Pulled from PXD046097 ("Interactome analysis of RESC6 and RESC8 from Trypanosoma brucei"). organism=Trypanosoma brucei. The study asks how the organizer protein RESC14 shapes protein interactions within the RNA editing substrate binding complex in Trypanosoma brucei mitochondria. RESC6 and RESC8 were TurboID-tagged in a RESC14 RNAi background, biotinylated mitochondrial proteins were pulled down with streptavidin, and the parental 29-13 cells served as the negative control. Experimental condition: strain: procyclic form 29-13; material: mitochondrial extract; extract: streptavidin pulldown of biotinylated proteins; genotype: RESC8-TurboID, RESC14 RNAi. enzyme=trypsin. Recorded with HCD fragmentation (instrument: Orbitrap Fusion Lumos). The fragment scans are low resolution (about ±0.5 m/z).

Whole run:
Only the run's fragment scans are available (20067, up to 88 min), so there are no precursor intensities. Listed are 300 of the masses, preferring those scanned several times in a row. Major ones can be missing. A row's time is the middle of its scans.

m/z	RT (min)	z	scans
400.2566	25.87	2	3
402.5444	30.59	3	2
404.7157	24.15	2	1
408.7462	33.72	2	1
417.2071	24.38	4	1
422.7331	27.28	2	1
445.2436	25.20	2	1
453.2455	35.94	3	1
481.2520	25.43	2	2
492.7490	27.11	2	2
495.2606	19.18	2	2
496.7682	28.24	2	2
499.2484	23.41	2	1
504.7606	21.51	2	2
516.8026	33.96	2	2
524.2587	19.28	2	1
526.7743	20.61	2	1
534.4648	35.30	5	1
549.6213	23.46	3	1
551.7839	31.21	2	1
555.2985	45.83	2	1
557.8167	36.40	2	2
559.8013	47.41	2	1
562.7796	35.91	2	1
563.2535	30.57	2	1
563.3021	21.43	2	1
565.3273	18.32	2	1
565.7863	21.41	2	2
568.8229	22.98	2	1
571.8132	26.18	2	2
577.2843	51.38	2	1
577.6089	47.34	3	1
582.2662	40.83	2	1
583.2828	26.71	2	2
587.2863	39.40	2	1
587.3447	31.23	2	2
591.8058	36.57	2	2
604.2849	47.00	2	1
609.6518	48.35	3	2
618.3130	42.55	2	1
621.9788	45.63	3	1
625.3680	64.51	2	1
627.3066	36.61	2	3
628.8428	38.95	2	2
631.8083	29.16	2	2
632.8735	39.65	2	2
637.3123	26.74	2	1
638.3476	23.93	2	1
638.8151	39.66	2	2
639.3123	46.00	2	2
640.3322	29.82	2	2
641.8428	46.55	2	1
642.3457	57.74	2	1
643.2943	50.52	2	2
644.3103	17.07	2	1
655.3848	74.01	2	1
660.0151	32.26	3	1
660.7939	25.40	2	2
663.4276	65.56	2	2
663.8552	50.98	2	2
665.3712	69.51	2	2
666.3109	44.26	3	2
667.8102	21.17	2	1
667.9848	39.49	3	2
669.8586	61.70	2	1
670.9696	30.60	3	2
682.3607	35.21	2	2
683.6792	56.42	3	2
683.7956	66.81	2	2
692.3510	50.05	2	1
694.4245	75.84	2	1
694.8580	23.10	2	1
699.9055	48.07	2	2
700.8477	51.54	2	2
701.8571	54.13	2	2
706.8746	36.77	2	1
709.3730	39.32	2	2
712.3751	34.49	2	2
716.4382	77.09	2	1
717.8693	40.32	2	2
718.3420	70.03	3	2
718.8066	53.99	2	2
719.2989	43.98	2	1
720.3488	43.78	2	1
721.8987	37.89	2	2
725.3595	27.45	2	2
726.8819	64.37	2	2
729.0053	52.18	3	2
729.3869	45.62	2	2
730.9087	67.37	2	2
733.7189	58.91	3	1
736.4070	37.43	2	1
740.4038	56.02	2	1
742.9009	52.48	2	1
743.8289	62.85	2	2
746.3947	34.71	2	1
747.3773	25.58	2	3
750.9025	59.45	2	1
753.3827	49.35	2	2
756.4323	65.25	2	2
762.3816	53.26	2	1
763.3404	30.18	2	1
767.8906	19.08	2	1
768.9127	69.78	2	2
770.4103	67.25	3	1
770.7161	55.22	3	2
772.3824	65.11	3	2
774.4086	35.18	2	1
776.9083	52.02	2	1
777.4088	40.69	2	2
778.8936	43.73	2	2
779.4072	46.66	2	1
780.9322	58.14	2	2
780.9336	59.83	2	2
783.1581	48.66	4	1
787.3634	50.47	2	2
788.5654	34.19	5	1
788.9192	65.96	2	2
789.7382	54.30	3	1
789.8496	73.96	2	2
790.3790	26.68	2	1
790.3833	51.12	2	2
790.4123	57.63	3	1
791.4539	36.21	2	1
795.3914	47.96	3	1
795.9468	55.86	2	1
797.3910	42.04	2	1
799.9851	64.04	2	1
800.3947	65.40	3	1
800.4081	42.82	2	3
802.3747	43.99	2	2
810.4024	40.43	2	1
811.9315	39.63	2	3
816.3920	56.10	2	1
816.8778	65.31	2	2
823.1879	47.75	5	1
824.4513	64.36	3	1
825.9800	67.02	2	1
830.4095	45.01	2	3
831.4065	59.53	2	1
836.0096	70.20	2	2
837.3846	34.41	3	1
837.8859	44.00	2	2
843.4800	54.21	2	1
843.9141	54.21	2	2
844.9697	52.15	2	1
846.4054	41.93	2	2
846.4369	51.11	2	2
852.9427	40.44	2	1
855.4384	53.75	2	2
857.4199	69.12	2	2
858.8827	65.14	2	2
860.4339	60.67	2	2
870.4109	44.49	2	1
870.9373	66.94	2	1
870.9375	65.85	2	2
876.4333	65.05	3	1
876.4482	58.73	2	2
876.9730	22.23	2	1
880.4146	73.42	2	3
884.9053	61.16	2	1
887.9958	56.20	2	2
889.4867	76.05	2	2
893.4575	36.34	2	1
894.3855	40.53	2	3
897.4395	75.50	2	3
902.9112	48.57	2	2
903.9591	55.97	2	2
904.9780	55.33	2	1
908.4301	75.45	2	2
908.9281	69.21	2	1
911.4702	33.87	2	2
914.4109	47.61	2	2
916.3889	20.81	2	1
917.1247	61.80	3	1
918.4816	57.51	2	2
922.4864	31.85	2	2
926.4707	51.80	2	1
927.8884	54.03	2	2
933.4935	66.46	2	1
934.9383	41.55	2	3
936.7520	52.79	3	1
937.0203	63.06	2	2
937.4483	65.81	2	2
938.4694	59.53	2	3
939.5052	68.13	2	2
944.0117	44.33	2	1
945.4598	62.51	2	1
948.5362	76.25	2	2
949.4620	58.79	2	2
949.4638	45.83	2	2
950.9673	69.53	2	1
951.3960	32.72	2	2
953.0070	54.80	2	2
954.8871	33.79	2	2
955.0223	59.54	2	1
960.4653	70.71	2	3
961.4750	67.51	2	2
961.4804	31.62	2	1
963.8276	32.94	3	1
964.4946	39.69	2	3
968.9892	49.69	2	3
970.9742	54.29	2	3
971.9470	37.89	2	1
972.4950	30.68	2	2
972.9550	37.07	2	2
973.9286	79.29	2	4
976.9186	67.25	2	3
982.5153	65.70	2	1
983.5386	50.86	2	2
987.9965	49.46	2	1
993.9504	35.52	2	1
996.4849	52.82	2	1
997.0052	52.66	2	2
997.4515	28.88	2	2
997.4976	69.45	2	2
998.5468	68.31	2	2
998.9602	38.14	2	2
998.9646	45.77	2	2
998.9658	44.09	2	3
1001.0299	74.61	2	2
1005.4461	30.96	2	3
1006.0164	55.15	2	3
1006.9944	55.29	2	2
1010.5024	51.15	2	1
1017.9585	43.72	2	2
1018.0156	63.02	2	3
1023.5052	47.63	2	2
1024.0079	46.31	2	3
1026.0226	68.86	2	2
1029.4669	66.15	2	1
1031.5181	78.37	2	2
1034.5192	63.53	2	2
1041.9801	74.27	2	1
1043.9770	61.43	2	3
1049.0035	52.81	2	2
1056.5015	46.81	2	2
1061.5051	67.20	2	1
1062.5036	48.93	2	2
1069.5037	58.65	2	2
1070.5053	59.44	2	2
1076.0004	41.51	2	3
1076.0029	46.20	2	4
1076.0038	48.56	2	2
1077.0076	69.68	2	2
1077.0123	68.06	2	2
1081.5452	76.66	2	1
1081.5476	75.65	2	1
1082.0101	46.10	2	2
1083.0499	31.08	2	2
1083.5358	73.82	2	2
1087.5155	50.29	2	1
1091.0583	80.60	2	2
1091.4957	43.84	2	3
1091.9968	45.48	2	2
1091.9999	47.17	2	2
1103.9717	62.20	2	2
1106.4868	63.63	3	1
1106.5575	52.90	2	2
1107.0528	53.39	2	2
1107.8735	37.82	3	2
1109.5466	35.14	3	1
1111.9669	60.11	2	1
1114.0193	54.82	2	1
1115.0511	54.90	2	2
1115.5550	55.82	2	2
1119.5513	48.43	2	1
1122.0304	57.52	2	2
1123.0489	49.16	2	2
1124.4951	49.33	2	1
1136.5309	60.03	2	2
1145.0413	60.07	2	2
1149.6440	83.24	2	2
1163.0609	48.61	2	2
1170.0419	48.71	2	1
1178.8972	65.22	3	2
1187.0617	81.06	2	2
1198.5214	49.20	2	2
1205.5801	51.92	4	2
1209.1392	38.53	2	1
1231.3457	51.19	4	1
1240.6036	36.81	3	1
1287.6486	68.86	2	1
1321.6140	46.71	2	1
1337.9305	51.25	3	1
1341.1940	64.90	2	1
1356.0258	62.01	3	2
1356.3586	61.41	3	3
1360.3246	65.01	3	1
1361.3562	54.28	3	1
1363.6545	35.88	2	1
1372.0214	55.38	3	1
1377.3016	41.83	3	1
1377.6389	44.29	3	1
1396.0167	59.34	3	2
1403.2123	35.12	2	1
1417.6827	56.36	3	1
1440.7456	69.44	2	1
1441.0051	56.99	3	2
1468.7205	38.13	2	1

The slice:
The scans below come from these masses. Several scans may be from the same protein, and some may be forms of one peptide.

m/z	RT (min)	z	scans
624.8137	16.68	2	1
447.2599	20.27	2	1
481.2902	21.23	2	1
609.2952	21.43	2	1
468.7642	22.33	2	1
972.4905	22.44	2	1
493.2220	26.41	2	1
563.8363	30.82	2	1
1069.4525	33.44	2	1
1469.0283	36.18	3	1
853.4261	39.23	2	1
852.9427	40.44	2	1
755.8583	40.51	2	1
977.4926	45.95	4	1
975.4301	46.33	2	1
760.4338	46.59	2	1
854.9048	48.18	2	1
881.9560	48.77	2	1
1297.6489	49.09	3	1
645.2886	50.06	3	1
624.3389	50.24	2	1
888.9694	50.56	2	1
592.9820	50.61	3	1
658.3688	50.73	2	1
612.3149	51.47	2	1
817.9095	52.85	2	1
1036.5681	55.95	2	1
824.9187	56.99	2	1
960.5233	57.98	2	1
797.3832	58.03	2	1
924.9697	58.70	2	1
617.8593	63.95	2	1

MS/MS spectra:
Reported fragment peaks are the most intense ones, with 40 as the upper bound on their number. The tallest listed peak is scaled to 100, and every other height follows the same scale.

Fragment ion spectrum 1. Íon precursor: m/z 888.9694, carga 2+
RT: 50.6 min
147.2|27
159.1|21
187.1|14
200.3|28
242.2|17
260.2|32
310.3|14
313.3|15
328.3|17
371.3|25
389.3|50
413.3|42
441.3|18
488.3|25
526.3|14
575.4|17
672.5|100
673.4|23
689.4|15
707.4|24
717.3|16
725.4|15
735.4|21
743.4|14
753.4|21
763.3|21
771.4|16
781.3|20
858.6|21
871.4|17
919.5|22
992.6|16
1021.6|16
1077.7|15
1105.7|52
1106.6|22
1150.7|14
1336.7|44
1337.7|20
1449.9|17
Best match: KAQLGEEYWPSVELK
Probability: 99%
Lower-ranked matches: n/a
Protein: Uncharacterized protein (Tb11.47.0024, Q387C7)
Interpreted peaks:
672.5  y6
1105.7  b9
389.3  y3
1336.7  y11
413.3  a4
260.2  y2
200.3  b2
147.2  y1
371.3  y3-H2O
488.3  y4
673.4  y6+i
1106.6  b9+i
919.5  b8
858.6  y7
159.1  immonium W
1337.7  y11+i
441.3  b4
328.3  b3
575.4  y5
1449.9  y12
242.2  y2-H2O
1021.6  y8
725.4  y12(2+)
310.3  b3-H2O
1150.7  y9

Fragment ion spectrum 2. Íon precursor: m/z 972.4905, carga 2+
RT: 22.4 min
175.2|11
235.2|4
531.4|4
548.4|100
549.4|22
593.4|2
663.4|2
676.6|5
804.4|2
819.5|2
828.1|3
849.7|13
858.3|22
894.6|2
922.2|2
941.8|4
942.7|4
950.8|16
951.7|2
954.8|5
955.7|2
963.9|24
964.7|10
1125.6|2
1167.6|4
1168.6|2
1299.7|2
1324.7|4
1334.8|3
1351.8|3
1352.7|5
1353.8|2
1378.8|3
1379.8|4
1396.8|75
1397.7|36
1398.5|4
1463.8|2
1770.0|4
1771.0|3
Best match: TKPHEGTGTSERDPYIR
Probability: 90%
Lower-ranked matches: n/a
Protein: Uncharacterized protein (Tb11.47.0024, Q387C7)
Interpreted peaks:
548.4  y4
1396.8  b13
1397.7  b13+i
963.9  parent-H2O(2+)
858.3  y15(2+)
549.4  y4+i
175.2  y1
676.6  y12(2+)
1379.8  b13-NH3
1770.0  b16
531.4  y4-NH3
1334.8  y12-NH3
1351.8  y12
1771.0  b16+i
1378.8  b13-H2O
819.5  y6
593.4  b5
1463.8  y13-NH3
1125.6  b11
663.4  y5
922.2  y16(2+)

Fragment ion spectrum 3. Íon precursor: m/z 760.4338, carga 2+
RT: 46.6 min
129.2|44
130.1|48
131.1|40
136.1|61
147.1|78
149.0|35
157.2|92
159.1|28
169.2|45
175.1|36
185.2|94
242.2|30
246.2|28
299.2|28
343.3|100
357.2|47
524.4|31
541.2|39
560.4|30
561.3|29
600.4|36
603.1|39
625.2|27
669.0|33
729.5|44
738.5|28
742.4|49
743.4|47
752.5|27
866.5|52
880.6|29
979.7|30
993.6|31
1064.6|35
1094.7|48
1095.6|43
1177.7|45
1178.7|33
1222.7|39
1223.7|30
Best match: AIIQDLHESGLPVK
Probability: 99%
Lower-ranked matches: n/a
Protein: Mitochondrial import inner membrane translocase subunit TIM50 (30M24.165, Q586S5)
Interpreted peaks:
343.3  y3
185.2  b2
157.2  a2
147.1  y1
866.5  y8
1094.7  y10
1177.7  b11
729.5  y7
129.2  y1-H2O
1222.7  y11
541.2  b5
600.4  y6
1064.6  b10
1178.7  b11+i
524.4  b5-NH3
979.7  y9
1223.7  y11+i
246.2  y2

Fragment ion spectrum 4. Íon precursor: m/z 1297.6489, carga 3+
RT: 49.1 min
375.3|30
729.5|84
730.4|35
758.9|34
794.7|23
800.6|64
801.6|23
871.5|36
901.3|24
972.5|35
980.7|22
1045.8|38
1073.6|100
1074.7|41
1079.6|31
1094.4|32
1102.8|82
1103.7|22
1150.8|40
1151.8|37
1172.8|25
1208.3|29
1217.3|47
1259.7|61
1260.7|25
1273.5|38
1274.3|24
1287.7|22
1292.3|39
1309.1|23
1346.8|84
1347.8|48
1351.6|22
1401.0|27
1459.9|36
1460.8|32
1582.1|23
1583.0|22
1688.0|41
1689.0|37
Best match: IIC[Carbamidomethyl]GTHGAGIVAHQTAVNSSDNPMLSSVTTAAPAADLSR
Probability: 99%
Lower-ranked matches: n/a
Protein: Uncharacterized protein (Tb11.47.0024, Q387C7)
Interpreted peaks:
1073.6  y11
729.5  y7
1346.8  y14
1102.8  b22(2+)
800.6  y8
1259.7  y13
1347.8  y14+i
1688.0  y17
1074.7  y11+i
1150.8  b12
1045.8  b21(2+)
1273.5  b25(2+)
1689.0  y17+i
1151.8  b12+i
1459.9  y15
871.5  y9
972.5  y10
730.4  y7+i
758.9  b15(2+)
1460.8  y15+i
1079.6  b11
375.3  y3
1401.0  b28-H2O(2+)
1260.7  y13+i
1172.8  y12
901.3  b18(2+)
801.6  y8+i
794.7  b16(2+)
1582.1  b32(2+)
1287.7  b13
980.7  b10

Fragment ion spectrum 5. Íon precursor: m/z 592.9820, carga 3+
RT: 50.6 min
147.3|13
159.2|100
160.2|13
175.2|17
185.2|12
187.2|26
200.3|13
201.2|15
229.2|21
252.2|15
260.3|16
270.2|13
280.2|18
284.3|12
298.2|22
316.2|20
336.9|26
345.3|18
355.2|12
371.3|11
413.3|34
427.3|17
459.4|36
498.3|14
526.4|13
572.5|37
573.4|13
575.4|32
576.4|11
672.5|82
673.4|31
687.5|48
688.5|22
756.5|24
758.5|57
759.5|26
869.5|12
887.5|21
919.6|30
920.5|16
The same neutral mass as scan 1, at another charge and at about the same time. Recurring here: scan 1's b2, b8, y1, y2, y5 and y6.
Best match: KAQLGEEYWPSVELK
Probability: 99%
Lower-ranked matches: n/a
Protein: Uncharacterized protein (Tb11.47.0024, Q387C7)
Interpreted peaks:
159.2  immonium W
672.5  y6
575.4  y5
673.4  y6+i
919.6  b8
336.9  y6(2+)
756.5  b7
920.5  b8+i
260.3  y2
498.3  b5
200.3  b2
147.3  y1
371.3  y3-H2O
576.4  y5+i

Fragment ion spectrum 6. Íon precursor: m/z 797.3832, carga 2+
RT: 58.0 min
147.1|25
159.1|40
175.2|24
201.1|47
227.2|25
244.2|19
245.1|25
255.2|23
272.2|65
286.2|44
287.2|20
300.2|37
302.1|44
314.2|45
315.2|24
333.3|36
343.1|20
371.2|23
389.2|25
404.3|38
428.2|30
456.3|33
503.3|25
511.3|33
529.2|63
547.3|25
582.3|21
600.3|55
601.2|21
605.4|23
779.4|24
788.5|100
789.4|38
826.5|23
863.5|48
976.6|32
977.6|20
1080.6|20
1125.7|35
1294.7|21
Best match: unknown

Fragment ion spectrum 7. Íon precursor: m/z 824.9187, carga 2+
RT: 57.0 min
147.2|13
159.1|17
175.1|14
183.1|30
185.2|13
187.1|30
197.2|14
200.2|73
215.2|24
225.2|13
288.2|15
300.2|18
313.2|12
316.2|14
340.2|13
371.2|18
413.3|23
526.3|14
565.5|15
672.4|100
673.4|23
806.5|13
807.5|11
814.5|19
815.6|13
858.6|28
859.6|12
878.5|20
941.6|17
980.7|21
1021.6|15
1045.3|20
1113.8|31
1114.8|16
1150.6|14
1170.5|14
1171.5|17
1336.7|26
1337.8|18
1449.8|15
Compared with scan 1, the neutral mass is about 128.10 Da lighter. Shared peaks include that scan's y1, y6, y7, y8, y9, y11 and y12. Moved by the same mass: that scan's b3 to 200.2 (b2 here), b4 to 313.2 (b3 here).
Best match: AQLGEEYWPSVELK
Probability: 99%
Lower-ranked matches: n/a
Protein: Uncharacterized protein (Tb11.47.0024, Q387C7)
Interpreted peaks:
672.4  y6
200.2  b2
183.1  b2-NH3
858.6  y7
1336.7  y11
673.4  y6+i
1337.8  y11+i
371.2  y3-H2O
159.1  immonium W
1021.6  y8
1449.8  y12
1150.6  y9
147.2  y1
313.2  b3
859.6  y7+i

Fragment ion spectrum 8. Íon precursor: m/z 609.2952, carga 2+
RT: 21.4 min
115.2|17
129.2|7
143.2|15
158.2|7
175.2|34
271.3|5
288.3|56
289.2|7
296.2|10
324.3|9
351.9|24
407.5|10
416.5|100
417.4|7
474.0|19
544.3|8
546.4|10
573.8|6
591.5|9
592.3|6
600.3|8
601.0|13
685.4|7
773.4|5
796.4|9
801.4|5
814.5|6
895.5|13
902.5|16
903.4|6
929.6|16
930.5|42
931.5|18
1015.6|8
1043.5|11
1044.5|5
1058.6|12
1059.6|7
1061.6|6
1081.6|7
Best match: AAEDEREELR
Probability: 99%
Lower-ranked matches: n/a
Protein: Uncharacterized protein (Tb11.02.0350, Q386N5)
Interpreted peaks:
416.5  y6(2+)
288.3  y2
930.5  b8
175.2  y1
351.9  y5(2+)
474.0  y7(2+)
931.5  b8+i
115.2  a2
929.6  y7-NH3
902.5  a8
143.2  b2
1058.6  y8-NH3
1043.5  b9
546.4  y4
407.5  y6-H2O(2+)
1015.6  a9
600.3  parent-H2O(2+)
1059.6  y8-NH3+i
685.4  y5-NH3
158.2  y1-NH3
814.5  y6-NH3
573.8  y9(2+)
271.3  y2-NH3
801.4  b7
773.4  a7
1044.5  b9+i

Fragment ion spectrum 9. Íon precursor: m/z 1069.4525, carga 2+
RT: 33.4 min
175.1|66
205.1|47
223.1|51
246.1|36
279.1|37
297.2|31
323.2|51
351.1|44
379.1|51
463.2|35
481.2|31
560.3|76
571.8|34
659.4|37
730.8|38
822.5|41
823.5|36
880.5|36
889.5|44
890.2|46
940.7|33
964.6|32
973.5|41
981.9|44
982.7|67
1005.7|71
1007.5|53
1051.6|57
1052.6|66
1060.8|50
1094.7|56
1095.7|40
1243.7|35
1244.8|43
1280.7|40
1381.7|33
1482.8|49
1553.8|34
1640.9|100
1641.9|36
Best match: unassigned

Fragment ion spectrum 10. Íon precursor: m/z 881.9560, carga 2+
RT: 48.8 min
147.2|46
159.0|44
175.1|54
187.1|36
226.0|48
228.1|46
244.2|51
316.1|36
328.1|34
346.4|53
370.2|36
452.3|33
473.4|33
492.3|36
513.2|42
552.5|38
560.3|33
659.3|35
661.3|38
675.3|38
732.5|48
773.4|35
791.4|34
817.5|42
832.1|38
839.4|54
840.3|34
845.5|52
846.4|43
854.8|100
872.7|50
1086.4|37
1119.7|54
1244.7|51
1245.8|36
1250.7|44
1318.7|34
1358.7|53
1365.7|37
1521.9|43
Best match: KLGVDMTELDTAAAATR
Probability: 99%
Lower-ranked matches: n/a
Protein: Uncharacterized protein (Tb11.47.0024, Q387C7)
Interpreted peaks:
175.1  y1
1119.7  y11
872.7  parent-H2O(2+)
1250.7  y12
1521.9  y15
513.2  b5
661.3  y7
1365.7  y13
560.3  y6

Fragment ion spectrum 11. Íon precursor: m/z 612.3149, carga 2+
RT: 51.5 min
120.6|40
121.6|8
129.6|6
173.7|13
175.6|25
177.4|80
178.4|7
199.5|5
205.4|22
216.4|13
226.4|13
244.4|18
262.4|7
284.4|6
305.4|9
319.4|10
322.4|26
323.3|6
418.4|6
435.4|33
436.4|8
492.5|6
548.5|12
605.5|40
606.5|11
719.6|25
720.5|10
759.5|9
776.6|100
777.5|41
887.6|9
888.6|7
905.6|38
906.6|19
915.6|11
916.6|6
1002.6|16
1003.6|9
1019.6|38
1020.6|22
Best match: GFNEGNGLLFR
Probability: 99%
Lower-ranked matches: n/a
Protein: Calpain-like protein, putative (TB927.1.2260, Q4GYZ5)
Interpreted peaks:
776.6  y7
177.4  a2
777.5  y7+i
605.5  y5
1019.6  y9
905.6  y8
435.4  y3
322.4  y2
719.6  y6
205.4  b2
1020.6  y9+i
906.6  y8+i
1002.6  y9-NH3
548.5  y4
606.5  y5+i
319.4  b3
720.5  y6+i
887.6  y8-H2O
1003.6  y9-NH3+i
759.5  y7-NH3
305.4  y2-NH3
436.4  y3+i
418.4  y3-NH3

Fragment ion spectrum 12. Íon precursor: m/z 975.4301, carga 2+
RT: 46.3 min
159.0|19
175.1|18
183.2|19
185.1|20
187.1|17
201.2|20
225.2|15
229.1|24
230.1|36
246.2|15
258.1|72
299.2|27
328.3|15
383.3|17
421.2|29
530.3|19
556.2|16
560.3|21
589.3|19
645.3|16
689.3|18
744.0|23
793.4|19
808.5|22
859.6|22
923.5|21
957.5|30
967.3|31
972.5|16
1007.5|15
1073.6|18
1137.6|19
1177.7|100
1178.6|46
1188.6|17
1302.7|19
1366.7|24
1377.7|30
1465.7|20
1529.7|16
Best match: WAYYNDTLDYDM[Oxidation]HVK
Probability: 99%
Lower-ranked matches: n/a
Protein: Calpain-like protein, putative (TB927.1.2260, Q4GYZ5)
Interpreted peaks:
258.1  b2
230.1  a2
421.2  b3
1366.7  y11
808.5  y6
923.5  y7
530.3  y4
1137.6  y9
383.3  y3
645.3  y5
1529.7  y12
246.2  y2

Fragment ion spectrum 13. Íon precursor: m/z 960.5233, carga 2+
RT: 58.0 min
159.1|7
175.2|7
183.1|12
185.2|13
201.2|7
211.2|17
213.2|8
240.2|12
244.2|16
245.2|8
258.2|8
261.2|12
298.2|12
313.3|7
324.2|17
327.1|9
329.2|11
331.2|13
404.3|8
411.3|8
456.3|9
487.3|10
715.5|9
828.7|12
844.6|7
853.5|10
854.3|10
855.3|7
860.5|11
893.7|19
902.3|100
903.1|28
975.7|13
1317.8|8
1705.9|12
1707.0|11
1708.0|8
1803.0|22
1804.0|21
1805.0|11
Best match: LVNEFTDEKESLLAALK
Probability: 90%
Lower-ranked matches: n/a
Protein: Uncharacterized protein (Tb11.02.0350, Q386N5)
Interpreted peaks:
185.2  a2
331.2  y3
487.3  y9(2+)
715.5  y7
327.1  b3
456.3  b4
1317.8  y12
213.2  b2
313.3  y3-H2O
844.6  y8

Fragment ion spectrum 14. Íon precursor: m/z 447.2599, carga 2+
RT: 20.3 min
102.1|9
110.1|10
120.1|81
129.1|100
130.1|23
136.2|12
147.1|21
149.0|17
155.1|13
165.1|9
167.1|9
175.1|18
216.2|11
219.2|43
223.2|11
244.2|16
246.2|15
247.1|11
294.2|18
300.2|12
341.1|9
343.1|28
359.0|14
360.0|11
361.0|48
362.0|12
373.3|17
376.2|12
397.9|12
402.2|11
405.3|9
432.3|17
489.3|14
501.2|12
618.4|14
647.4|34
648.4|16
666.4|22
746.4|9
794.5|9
Best match: FVSKGEVK
Probability: 99%
Lower-ranked matches: n/a
Protein: Uncharacterized protein (Tb11.47.0024, Q387C7)
Interpreted peaks:
129.1  y1-H2O
219.2  a2
647.4  y6
147.1  y1
432.3  y4
246.2  y2
501.2  b5-H2O
247.1  b2
746.4  y7

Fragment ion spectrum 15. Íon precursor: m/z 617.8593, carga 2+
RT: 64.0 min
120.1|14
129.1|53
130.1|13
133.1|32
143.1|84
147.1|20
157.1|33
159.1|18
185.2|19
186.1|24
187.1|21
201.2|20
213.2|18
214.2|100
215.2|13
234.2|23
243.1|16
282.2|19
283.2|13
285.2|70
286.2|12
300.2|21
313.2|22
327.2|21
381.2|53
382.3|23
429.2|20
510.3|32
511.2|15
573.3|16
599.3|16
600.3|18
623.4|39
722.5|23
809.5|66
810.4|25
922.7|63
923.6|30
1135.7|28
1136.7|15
Best match: VGGVLSVLEFSK
Probability: 99%
Lower-ranked matches: n/a
Protein: 2-methoxy-6-polyprenyl-1,4-benzoquinol methylase, mitochondrial (Tb11.01.2280, Q383M8)
Interpreted peaks:
214.2  b3
285.2  a4
809.5  y7
922.7  y8
381.2  y3
129.1  a2
623.4  y5
157.1  b2
510.3  y4
923.6  y8+i
1135.7  y11
810.4  y7+i
186.1  a3
722.5  y6
234.2  y2
313.2  b4
147.1  y1
1136.7  y11+i
120.1  immonium F

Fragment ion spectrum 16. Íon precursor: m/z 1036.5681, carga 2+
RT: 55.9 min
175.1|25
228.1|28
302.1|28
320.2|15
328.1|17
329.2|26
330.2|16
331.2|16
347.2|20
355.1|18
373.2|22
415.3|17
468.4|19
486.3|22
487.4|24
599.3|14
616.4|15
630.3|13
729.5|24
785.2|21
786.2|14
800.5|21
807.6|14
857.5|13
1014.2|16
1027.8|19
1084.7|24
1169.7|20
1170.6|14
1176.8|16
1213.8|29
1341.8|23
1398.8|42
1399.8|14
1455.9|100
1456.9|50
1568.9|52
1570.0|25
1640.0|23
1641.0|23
Best match: MSTLALGGQEGNLALEALKR
Probability: 99%
Lower-ranked matches: n/a
Protein: Uncharacterized protein (Tb11.47.0024, Q387C7)
Interpreted peaks:
1455.9  y14
1568.9  y15
1398.8  y13
1213.8  y11
302.1  b3-H2O
1570.0  y15+i
175.1  y1
729.5  y6
487.4  y4
1084.7  y10
1341.8  y12
1640.0  y16
1641.0  y16+i
486.3  b5-H2O
800.5  y7
785.2  y15(2+)
415.3  b4-H2O
320.2  b3
616.4  y5
599.3  b6-H2O
1399.8  y13+i

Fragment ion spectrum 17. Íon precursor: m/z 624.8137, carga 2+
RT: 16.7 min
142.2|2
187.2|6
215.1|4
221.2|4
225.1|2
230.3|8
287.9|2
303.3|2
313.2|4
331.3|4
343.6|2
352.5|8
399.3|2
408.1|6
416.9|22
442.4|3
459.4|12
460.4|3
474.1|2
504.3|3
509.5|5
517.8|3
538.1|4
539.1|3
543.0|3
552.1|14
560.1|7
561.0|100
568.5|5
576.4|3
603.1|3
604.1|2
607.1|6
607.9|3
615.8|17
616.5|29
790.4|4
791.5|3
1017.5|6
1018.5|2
Best match: LTSDEEDRRK
Probability: 99%
Lower-ranked matches: n/a
Protein: Uncharacterized protein (Tb11.47.0024, Q387C7)
Interpreted peaks:
416.9  y6(2+) or b4
615.8  parent-H2O(2+)
552.1  b9(2+)
459.4  y3
352.5  y5(2+)
187.2  a2
1017.5  y8-NH3
568.5  y9(2+)
215.1  b2
790.4  b7
517.8  y8(2+)
460.4  y3+i
791.5  b7+i
442.4  y3-NH3
399.3  b4-H2O
1018.5  y8-NH3+i
303.3  y2

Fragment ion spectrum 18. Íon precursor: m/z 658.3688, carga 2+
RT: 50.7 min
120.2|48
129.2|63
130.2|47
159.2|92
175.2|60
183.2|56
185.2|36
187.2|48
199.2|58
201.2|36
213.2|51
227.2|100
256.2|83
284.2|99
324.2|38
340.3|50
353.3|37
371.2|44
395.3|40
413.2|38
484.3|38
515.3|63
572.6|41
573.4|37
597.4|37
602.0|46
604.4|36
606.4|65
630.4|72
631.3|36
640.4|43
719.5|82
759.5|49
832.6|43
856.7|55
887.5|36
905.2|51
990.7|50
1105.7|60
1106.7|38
Best match: LPDGTIISLGSSR
Probability: 90%
Lower-ranked matches: n/a
Protein: Actin, putative (Tb09.160.3960, Q38F11)
Interpreted peaks:
719.5  y7
606.4  y6
1105.7  y11
175.2  y1
183.2  a2
990.7  y10
602.0  y12(2+)
832.6  y8
1106.7  y11+i
484.3  b5
597.4  b6

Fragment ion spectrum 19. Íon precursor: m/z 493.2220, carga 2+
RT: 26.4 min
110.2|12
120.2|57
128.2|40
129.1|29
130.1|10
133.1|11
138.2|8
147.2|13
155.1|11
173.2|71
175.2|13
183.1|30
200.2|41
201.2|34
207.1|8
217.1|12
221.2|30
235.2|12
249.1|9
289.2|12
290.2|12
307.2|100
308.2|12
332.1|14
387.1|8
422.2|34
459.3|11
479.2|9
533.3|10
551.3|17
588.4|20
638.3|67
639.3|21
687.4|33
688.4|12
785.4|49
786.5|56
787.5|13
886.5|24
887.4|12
Best match: VTFSEDC[Carbamidomethyl]K
Probability: 99%
Lower-ranked matches: n/a
Protein: Calpain-like protein, putative (TB927.1.2260, Q4GYZ5)
Interpreted peaks:
307.2  y2
173.2  a2
638.3  y5
120.2  immonium F
785.4  y6
422.2  y3
183.1  b2-H2O
886.5  y7
639.3  y5+i
551.3  y4
147.2  y1
887.4  y7+i
289.2  y2-H2O
533.3  y4-H2O

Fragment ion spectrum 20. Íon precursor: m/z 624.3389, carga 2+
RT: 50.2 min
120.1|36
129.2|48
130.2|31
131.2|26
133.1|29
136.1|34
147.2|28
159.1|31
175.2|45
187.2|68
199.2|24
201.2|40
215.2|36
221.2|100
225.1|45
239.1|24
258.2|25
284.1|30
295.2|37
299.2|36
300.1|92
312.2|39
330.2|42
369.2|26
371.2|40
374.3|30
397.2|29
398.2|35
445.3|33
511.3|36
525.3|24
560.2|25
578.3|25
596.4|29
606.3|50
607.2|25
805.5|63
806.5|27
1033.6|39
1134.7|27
Best match: ITDISC[Carbamidomethyl]LANLK
Probability: 99%
Lower-ranked matches: n/a
Protein: Leucine-rich repeat protein (LRRP), putative (Tb07.43M14.360, Q57V18)
Interpreted peaks:
187.2  a2
805.5  y7
129.2  y1-H2O
330.2  b3
312.2  b3-H2O
1033.6  y9
215.2  b2
445.3  y4
374.3  y3
147.2  y1
806.5  y7+i
1134.7  y10

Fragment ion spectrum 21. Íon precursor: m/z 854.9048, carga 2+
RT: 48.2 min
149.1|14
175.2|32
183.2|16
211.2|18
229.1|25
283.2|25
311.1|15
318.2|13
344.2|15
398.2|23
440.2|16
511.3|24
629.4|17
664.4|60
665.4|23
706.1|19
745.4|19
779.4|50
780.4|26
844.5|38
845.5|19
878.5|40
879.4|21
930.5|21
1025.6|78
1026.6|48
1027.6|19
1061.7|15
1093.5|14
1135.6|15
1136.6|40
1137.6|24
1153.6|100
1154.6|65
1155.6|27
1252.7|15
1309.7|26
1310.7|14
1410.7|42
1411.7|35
Best match: LDGNGVQFVDMQTER
Probability: 99%
Lower-ranked matches: n/a
Protein: Uncharacterized protein (Tb11.47.0024, Q387C7)
Interpreted peaks:
1153.6  y9
1025.6  y8
1154.6  y9+i
664.4  y5
779.4  y6
1026.6  y8+i
1136.6  y9-NH3
878.5  y7
175.2  y1
780.4  y6+i
1309.7  y11
229.1  b2
1137.6  y9-NH3+i
665.4  y5+i
879.4  y7+i
930.5  b9
211.2  b2-H2O
440.2  b5-NH3
1135.6  y9-H2O
1252.7  y10
1310.7  y11+i

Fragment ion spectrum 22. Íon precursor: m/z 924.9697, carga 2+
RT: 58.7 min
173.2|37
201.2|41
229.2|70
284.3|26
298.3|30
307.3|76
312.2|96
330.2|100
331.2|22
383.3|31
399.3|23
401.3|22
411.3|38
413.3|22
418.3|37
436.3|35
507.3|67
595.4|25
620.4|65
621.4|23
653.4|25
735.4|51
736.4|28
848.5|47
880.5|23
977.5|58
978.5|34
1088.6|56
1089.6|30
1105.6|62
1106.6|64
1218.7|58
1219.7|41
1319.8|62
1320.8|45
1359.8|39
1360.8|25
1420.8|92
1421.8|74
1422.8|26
Best match: LDTVTTLQELDLAEC[Carbamidomethyl]K
Probability: 99%
Lower-ranked matches: n/a
Protein: Leucine-rich repeat protein (LRRP), putative (Tb07.43M14.360, Q57V18)
Interpreted peaks:
330.2  b3
312.2  b3-H2O
1420.8  y12
307.3  y2
1421.8  y12+i
229.2  b2
507.3  y4
620.4  y5
1319.8  y11
1105.6  y9
977.5  y8
1218.7  y10
735.4  y6
848.5  y7
1320.8  y11+i
201.2  a2
1219.7  y10+i
411.3  b4-H2O
418.3  y3-H2O
436.3  y3
978.5  y8+i
736.4  y6+i
621.4  y5+i
401.3  a4

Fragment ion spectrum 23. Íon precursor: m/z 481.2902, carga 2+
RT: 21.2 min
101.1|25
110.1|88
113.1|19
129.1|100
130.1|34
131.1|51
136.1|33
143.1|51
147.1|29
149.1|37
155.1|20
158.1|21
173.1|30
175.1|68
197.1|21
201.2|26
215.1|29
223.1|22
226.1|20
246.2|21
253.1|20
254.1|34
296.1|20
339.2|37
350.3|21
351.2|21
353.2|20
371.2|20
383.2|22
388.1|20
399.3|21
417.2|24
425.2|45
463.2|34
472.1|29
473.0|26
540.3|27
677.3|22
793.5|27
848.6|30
Best match: LSASQSLKK
Probability: 55%
Lower-ranked matches: another sequence or form, 45%
Protein: Leucine-rich repeat protein (LRRP), putative (Tb07.43M14.360, Q57V18), if the peptide is right
Interpreted peaks:
129.1  y1-H2O
425.2  y8(2+)
254.1  b3-H2O
173.1  a2
848.6  y8
147.1  y1
201.2  b2
388.1  y3

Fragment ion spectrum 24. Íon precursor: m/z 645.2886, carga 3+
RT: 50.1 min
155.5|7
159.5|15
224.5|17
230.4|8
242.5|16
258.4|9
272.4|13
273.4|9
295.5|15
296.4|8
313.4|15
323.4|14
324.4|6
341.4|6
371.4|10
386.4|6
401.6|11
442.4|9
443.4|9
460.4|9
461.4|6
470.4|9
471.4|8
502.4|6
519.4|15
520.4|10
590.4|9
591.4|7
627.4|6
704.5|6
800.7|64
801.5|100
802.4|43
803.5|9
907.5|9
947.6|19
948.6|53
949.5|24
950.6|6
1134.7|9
Best match: WAYYNDTLDYDMHVK
Probability: 60%
Lower-ranked matches: another sequence or form, 40%
Protein: Calpain-like protein, putative (TB927.1.2260, Q4GYZ5), if the peptide is right
Interpreted peaks:
907.5  y7

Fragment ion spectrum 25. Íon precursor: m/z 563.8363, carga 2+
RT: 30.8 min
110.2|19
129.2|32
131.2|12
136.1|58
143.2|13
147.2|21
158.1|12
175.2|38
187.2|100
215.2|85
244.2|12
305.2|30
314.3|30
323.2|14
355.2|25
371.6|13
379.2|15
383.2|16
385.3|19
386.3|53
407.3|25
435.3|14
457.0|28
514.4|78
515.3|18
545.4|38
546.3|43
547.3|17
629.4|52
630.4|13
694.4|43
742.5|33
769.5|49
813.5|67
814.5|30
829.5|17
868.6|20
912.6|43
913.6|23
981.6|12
Best match: TLVAIDKPGGR
Probability: 99%
Lower-ranked matches: n/a
Protein: Hypoxanthine-guanine phosphoribosyltransferase (HGPRT, Q07010)
Interpreted peaks:
187.2  a2
215.2  b2
514.4  y5
813.5  y8
386.3  y4
629.4  y6
912.6  y9
175.2  y1
742.5  y7
314.3  b3
814.5  y8+i
457.0  y9(2+)
407.3  y8(2+)
913.6  y9+i
385.3  b4
515.3  y5+i
630.4  y6+i
371.6  b7(2+) or y7(2+)
158.1  y1-NH3

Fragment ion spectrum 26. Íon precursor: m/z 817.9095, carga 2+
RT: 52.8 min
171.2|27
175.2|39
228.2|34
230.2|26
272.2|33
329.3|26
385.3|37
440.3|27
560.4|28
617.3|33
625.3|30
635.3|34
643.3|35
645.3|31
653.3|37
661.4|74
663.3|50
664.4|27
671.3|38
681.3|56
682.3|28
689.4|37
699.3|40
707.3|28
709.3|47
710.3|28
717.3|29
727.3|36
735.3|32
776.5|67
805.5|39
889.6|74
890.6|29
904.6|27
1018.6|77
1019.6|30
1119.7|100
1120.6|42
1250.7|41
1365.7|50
Relative to scan 10, this peptide measures about 128.09 Da lighter. Recurring here: that scan's y1, y6, y7, y11, y12 and y13. Shifted by that mass: that scan's b5 to 385.3 (b4 here).
Best match: LGVDMTELDTAAAATR
Probability: 99%
Lower-ranked matches: n/a
Protein: Uncharacterized protein (Tb11.47.0024, Q387C7)
Interpreted peaks:
1119.7  y11
1018.6  y10
661.4  y7
889.6  y9
776.5  y8
1365.7  y13
1120.6  y11+i
1250.7  y12
175.2  y1
385.3  b4
617.3  b6
1019.6  y10+i
890.6  y9+i
560.4  y6
171.2  b2
329.3  y3-H2O

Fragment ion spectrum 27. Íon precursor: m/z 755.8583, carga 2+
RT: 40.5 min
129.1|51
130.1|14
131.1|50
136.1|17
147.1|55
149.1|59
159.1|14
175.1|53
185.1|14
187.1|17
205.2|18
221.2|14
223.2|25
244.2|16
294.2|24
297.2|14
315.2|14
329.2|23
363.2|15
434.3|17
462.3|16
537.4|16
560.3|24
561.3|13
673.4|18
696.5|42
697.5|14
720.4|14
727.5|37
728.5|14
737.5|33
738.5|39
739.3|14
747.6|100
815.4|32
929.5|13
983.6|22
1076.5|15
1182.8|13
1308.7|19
Best match: RGDEQNDNFFIR
Probability: 90%
Lower-ranked matches: n/a
Protein: Uncharacterized protein (Tb09.160.4840, Q38ES3)
Interpreted peaks:
175.1  y1
129.1  a1
696.5  y5
815.4  b7
329.2  b3
1076.5  b9
697.5  y5+i
929.5  b8
1182.8  y9

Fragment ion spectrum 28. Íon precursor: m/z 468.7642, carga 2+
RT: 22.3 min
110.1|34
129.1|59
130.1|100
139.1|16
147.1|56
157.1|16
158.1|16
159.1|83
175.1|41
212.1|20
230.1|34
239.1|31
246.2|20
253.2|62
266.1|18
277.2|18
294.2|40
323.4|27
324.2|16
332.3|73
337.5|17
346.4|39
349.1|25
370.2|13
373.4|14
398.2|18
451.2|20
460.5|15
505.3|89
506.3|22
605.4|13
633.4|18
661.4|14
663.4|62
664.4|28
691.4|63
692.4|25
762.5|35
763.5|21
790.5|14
Best match: RHPNWVK
Probability: 95%
Lower-ranked matches: n/a
Protein: Uncharacterized protein (Tb11.47.0024, Q387C7)
Interpreted peaks:
505.3  b4
159.1  immonium W
691.4  b5
253.2  b4(2+)
129.1  a1 or y1-H2O
147.1  y1
294.2  b2
346.4  b5(2+)
110.1  immonium H
692.4  b5+i
506.3  b4+i
246.2  y2
266.1  a2
277.2  b2-NH3
373.4  b3-H2O
790.5  b6

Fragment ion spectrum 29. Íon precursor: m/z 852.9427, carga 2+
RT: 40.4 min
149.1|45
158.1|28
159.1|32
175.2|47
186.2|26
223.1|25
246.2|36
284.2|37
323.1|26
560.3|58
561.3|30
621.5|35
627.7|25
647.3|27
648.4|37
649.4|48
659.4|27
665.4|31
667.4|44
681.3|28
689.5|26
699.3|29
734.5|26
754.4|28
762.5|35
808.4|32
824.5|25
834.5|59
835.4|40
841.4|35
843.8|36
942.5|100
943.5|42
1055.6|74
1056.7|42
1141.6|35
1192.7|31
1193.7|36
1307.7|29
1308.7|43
Best match: no reliable match

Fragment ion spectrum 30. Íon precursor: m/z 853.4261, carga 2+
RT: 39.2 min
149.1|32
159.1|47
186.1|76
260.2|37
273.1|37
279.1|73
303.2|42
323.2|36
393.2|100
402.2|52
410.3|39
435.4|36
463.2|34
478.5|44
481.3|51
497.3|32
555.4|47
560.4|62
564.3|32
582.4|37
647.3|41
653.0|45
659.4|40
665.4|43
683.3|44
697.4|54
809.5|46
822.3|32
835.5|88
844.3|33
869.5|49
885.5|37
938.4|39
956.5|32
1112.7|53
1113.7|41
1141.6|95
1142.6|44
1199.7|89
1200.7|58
Best match: YDNLSGGIAC[Carbamidomethyl]VHTAVK with an M+1 precursor
Probability: 85%
Lower-ranked matches: another sequence or form, 15%
Protein: 2-methoxy-6-polyprenyl-1,4-benzoquinol methylase, mitochondrial (Tb11.01.2280, Q383M8)
Interpreted peaks:
393.2  b3
1199.7  y12
279.1  b2
1200.7  y12+i
1112.7  y11
555.4  y5
1113.7  y11+i
885.5  y8
844.3  parent-H2O(2+)

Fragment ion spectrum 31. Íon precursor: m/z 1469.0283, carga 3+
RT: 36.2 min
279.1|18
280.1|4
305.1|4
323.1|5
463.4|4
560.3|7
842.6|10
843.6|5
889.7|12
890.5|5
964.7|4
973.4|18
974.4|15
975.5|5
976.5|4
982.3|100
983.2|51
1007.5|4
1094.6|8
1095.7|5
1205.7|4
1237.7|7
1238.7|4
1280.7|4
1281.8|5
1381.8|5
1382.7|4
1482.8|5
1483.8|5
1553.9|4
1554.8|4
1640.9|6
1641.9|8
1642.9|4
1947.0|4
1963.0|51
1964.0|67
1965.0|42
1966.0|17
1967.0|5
Best match: no reliable match

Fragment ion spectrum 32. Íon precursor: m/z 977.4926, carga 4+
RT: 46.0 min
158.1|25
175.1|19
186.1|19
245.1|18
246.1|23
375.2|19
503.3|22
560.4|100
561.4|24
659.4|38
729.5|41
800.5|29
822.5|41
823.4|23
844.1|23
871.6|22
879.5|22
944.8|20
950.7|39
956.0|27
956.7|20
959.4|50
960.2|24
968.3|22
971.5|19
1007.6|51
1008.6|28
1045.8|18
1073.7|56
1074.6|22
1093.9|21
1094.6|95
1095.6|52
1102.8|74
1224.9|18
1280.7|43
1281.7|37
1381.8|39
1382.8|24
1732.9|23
Compared with scan 4, this peptide measures about 16.02 Da heavier. Recurring here: scan 4's b21(2+), b22(2+), y3, y7, y8, y9 and y11.
Best match: IIC[Carbamidomethyl]GTHGAGIVAHQTAVNSSDNPM[Oxidation]LSSVTTAAPAADLSR
Probability: 90%
Lower-ranked matches: n/a
Protein: Uncharacterized protein (Tb11.47.0024, Q387C7)
Interpreted peaks:
1102.8  b22(2+)
1073.7  y11
729.5  y7
659.4  b20(3+)
800.5  y8
158.1  y1-NH3
844.1  b17(2+)
1074.6  y11+i
871.6  y9
944.8  b19(2+)
375.2  y3
175.1  y1
1045.8  b21(2+)
1224.9  b24(2+)
245.1  y2-NH3

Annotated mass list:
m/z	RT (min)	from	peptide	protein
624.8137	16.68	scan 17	LTSDEEDRRK	Uncharacterized protein (Q387C7)
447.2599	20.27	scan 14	FVSKGEVK	Uncharacterized protein (Q387C7)
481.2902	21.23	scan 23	LSASQSLKK (uncertain)	Tb07.43M14.360, if the peptide is right
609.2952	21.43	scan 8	AAEDEREELR	Uncharacterized protein (Q386N5)
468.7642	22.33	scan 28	RHPNWVK	Uncharacterized protein (Q387C7)
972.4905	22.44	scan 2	TKPHEGTGTSERDPYIR	Uncharacterized protein (Q387C7)
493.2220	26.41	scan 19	VTFSEDC[Carbamidomethyl]K	Calpain-like protein, putative (Q4GYZ5)
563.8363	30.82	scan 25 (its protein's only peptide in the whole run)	TLVAIDKPGGR	HGPRT (rests on one peptide)
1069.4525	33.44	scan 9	no label	-
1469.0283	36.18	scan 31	no label	-
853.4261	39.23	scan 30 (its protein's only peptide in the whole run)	YDNLSGGIAC[Carbamidomethyl]VHTAVK with an M+1 precursor	2-methoxy-6-polyprenyl-1,4-benzoquinol methylase, mitochondrial (Q383M8) (rests on one peptide)
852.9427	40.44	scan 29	no label	-
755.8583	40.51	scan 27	RGDEQNDNFFIR	Uncharacterized protein (Q38ES3)
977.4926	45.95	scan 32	IIC[Carbamidomethyl]GTHGAGIVAHQTAVNSSDNPM[Oxidation]LSSVTTAAPAADLSR	Uncharacterized protein (Q387C7)
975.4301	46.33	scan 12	WAYYNDTLDYDM[Oxidation]HVK	Calpain-like protein, putative (Q4GYZ5)
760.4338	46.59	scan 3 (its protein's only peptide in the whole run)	AIIQDLHESGLPVK	30M24.165 (rests on one peptide)
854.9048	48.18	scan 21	LDGNGVQFVDMQTER	Uncharacterized protein (Q387C7)
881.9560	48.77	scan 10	KLGVDMTELDTAAAATR	Uncharacterized protein (Q387C7)
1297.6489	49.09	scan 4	IIC[Carbamidomethyl]GTHGAGIVAHQTAVNSSDNPMLSSVTTAAPAADLSR	Uncharacterized protein (Q387C7)
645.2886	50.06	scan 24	WAYYNDTLDYDMHVK (uncertain)	Calpain-like protein, putative (Q4GYZ5), if the peptide is right
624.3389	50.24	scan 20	ITDISC[Carbamidomethyl]LANLK	Tb07.43M14.360
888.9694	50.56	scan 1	KAQLGEEYWPSVELK	Uncharacterized protein (Q387C7)
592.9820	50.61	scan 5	KAQLGEEYWPSVELK	Uncharacterized protein (Q387C7)
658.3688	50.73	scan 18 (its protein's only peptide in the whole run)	LPDGTIISLGSSR	Actin, putative (Q38F11) (rests on one peptide)
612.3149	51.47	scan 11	GFNEGNGLLFR	Calpain-like protein, putative (Q4GYZ5)
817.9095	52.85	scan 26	LGVDMTELDTAAAATR	Uncharacterized protein (Q387C7)
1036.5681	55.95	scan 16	MSTLALGGQEGNLALEALKR	Uncharacterized protein (Q387C7)
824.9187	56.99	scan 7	AQLGEEYWPSVELK	Uncharacterized protein (Q387C7)
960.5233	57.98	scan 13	LVNEFTDEKESLLAALK	Uncharacterized protein (Q386N5)
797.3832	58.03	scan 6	no label	-
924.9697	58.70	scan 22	LDTVTTLQELDLAEC[Carbamidomethyl]K	Tb07.43M14.360
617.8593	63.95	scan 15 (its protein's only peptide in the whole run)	VGGVLSVLEFSK	2-methoxy-6-polyprenyl-1,4-benzoquinol methylase, mitochondrial (Q383M8) (rests on one peptide)

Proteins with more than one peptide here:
- Scans 1, 2, 4, 5, 7, 10, 14, 16, 17, 21, 26, 28 and 32: 11 peptides of Uncharacterized protein (Tb11.47.0024, Q387C7). These scans cover residues 37-92, 175-184, 225-244, 432-439, 567-583, 608-614, 717-731 and 776-790 of its 874 residues.
- Scans 8 and 13: 2 peptides of Uncharacterized protein (Tb11.02.0350, Q386N5). These scans cover residues 160-186 of its 473 residues.
- Scans 11, 12 and 19: 3 peptides of Calpain-like protein, putative (TB927.1.2260, Q4GYZ5). These scans cover residues 27-37 and 46-68 of its 129 residues. Scan 24 may belong here too.
- Scans 15 and 30: 2 peptides of 2-methoxy-6-polyprenyl-1,4-benzoquinol methylase, mitochondrial (Tb11.01.2280, Q383M8). These scans cover residues 169-180 and 241-256 of its 288 residues.
- Scans 20 and 22: 2 peptides of Leucine-rich repeat protein (LRRP), putative (Tb07.43M14.360, Q57V18). These scans cover residues 272-287 and 408-418 of its 543 residues. Scan 23 may belong here too.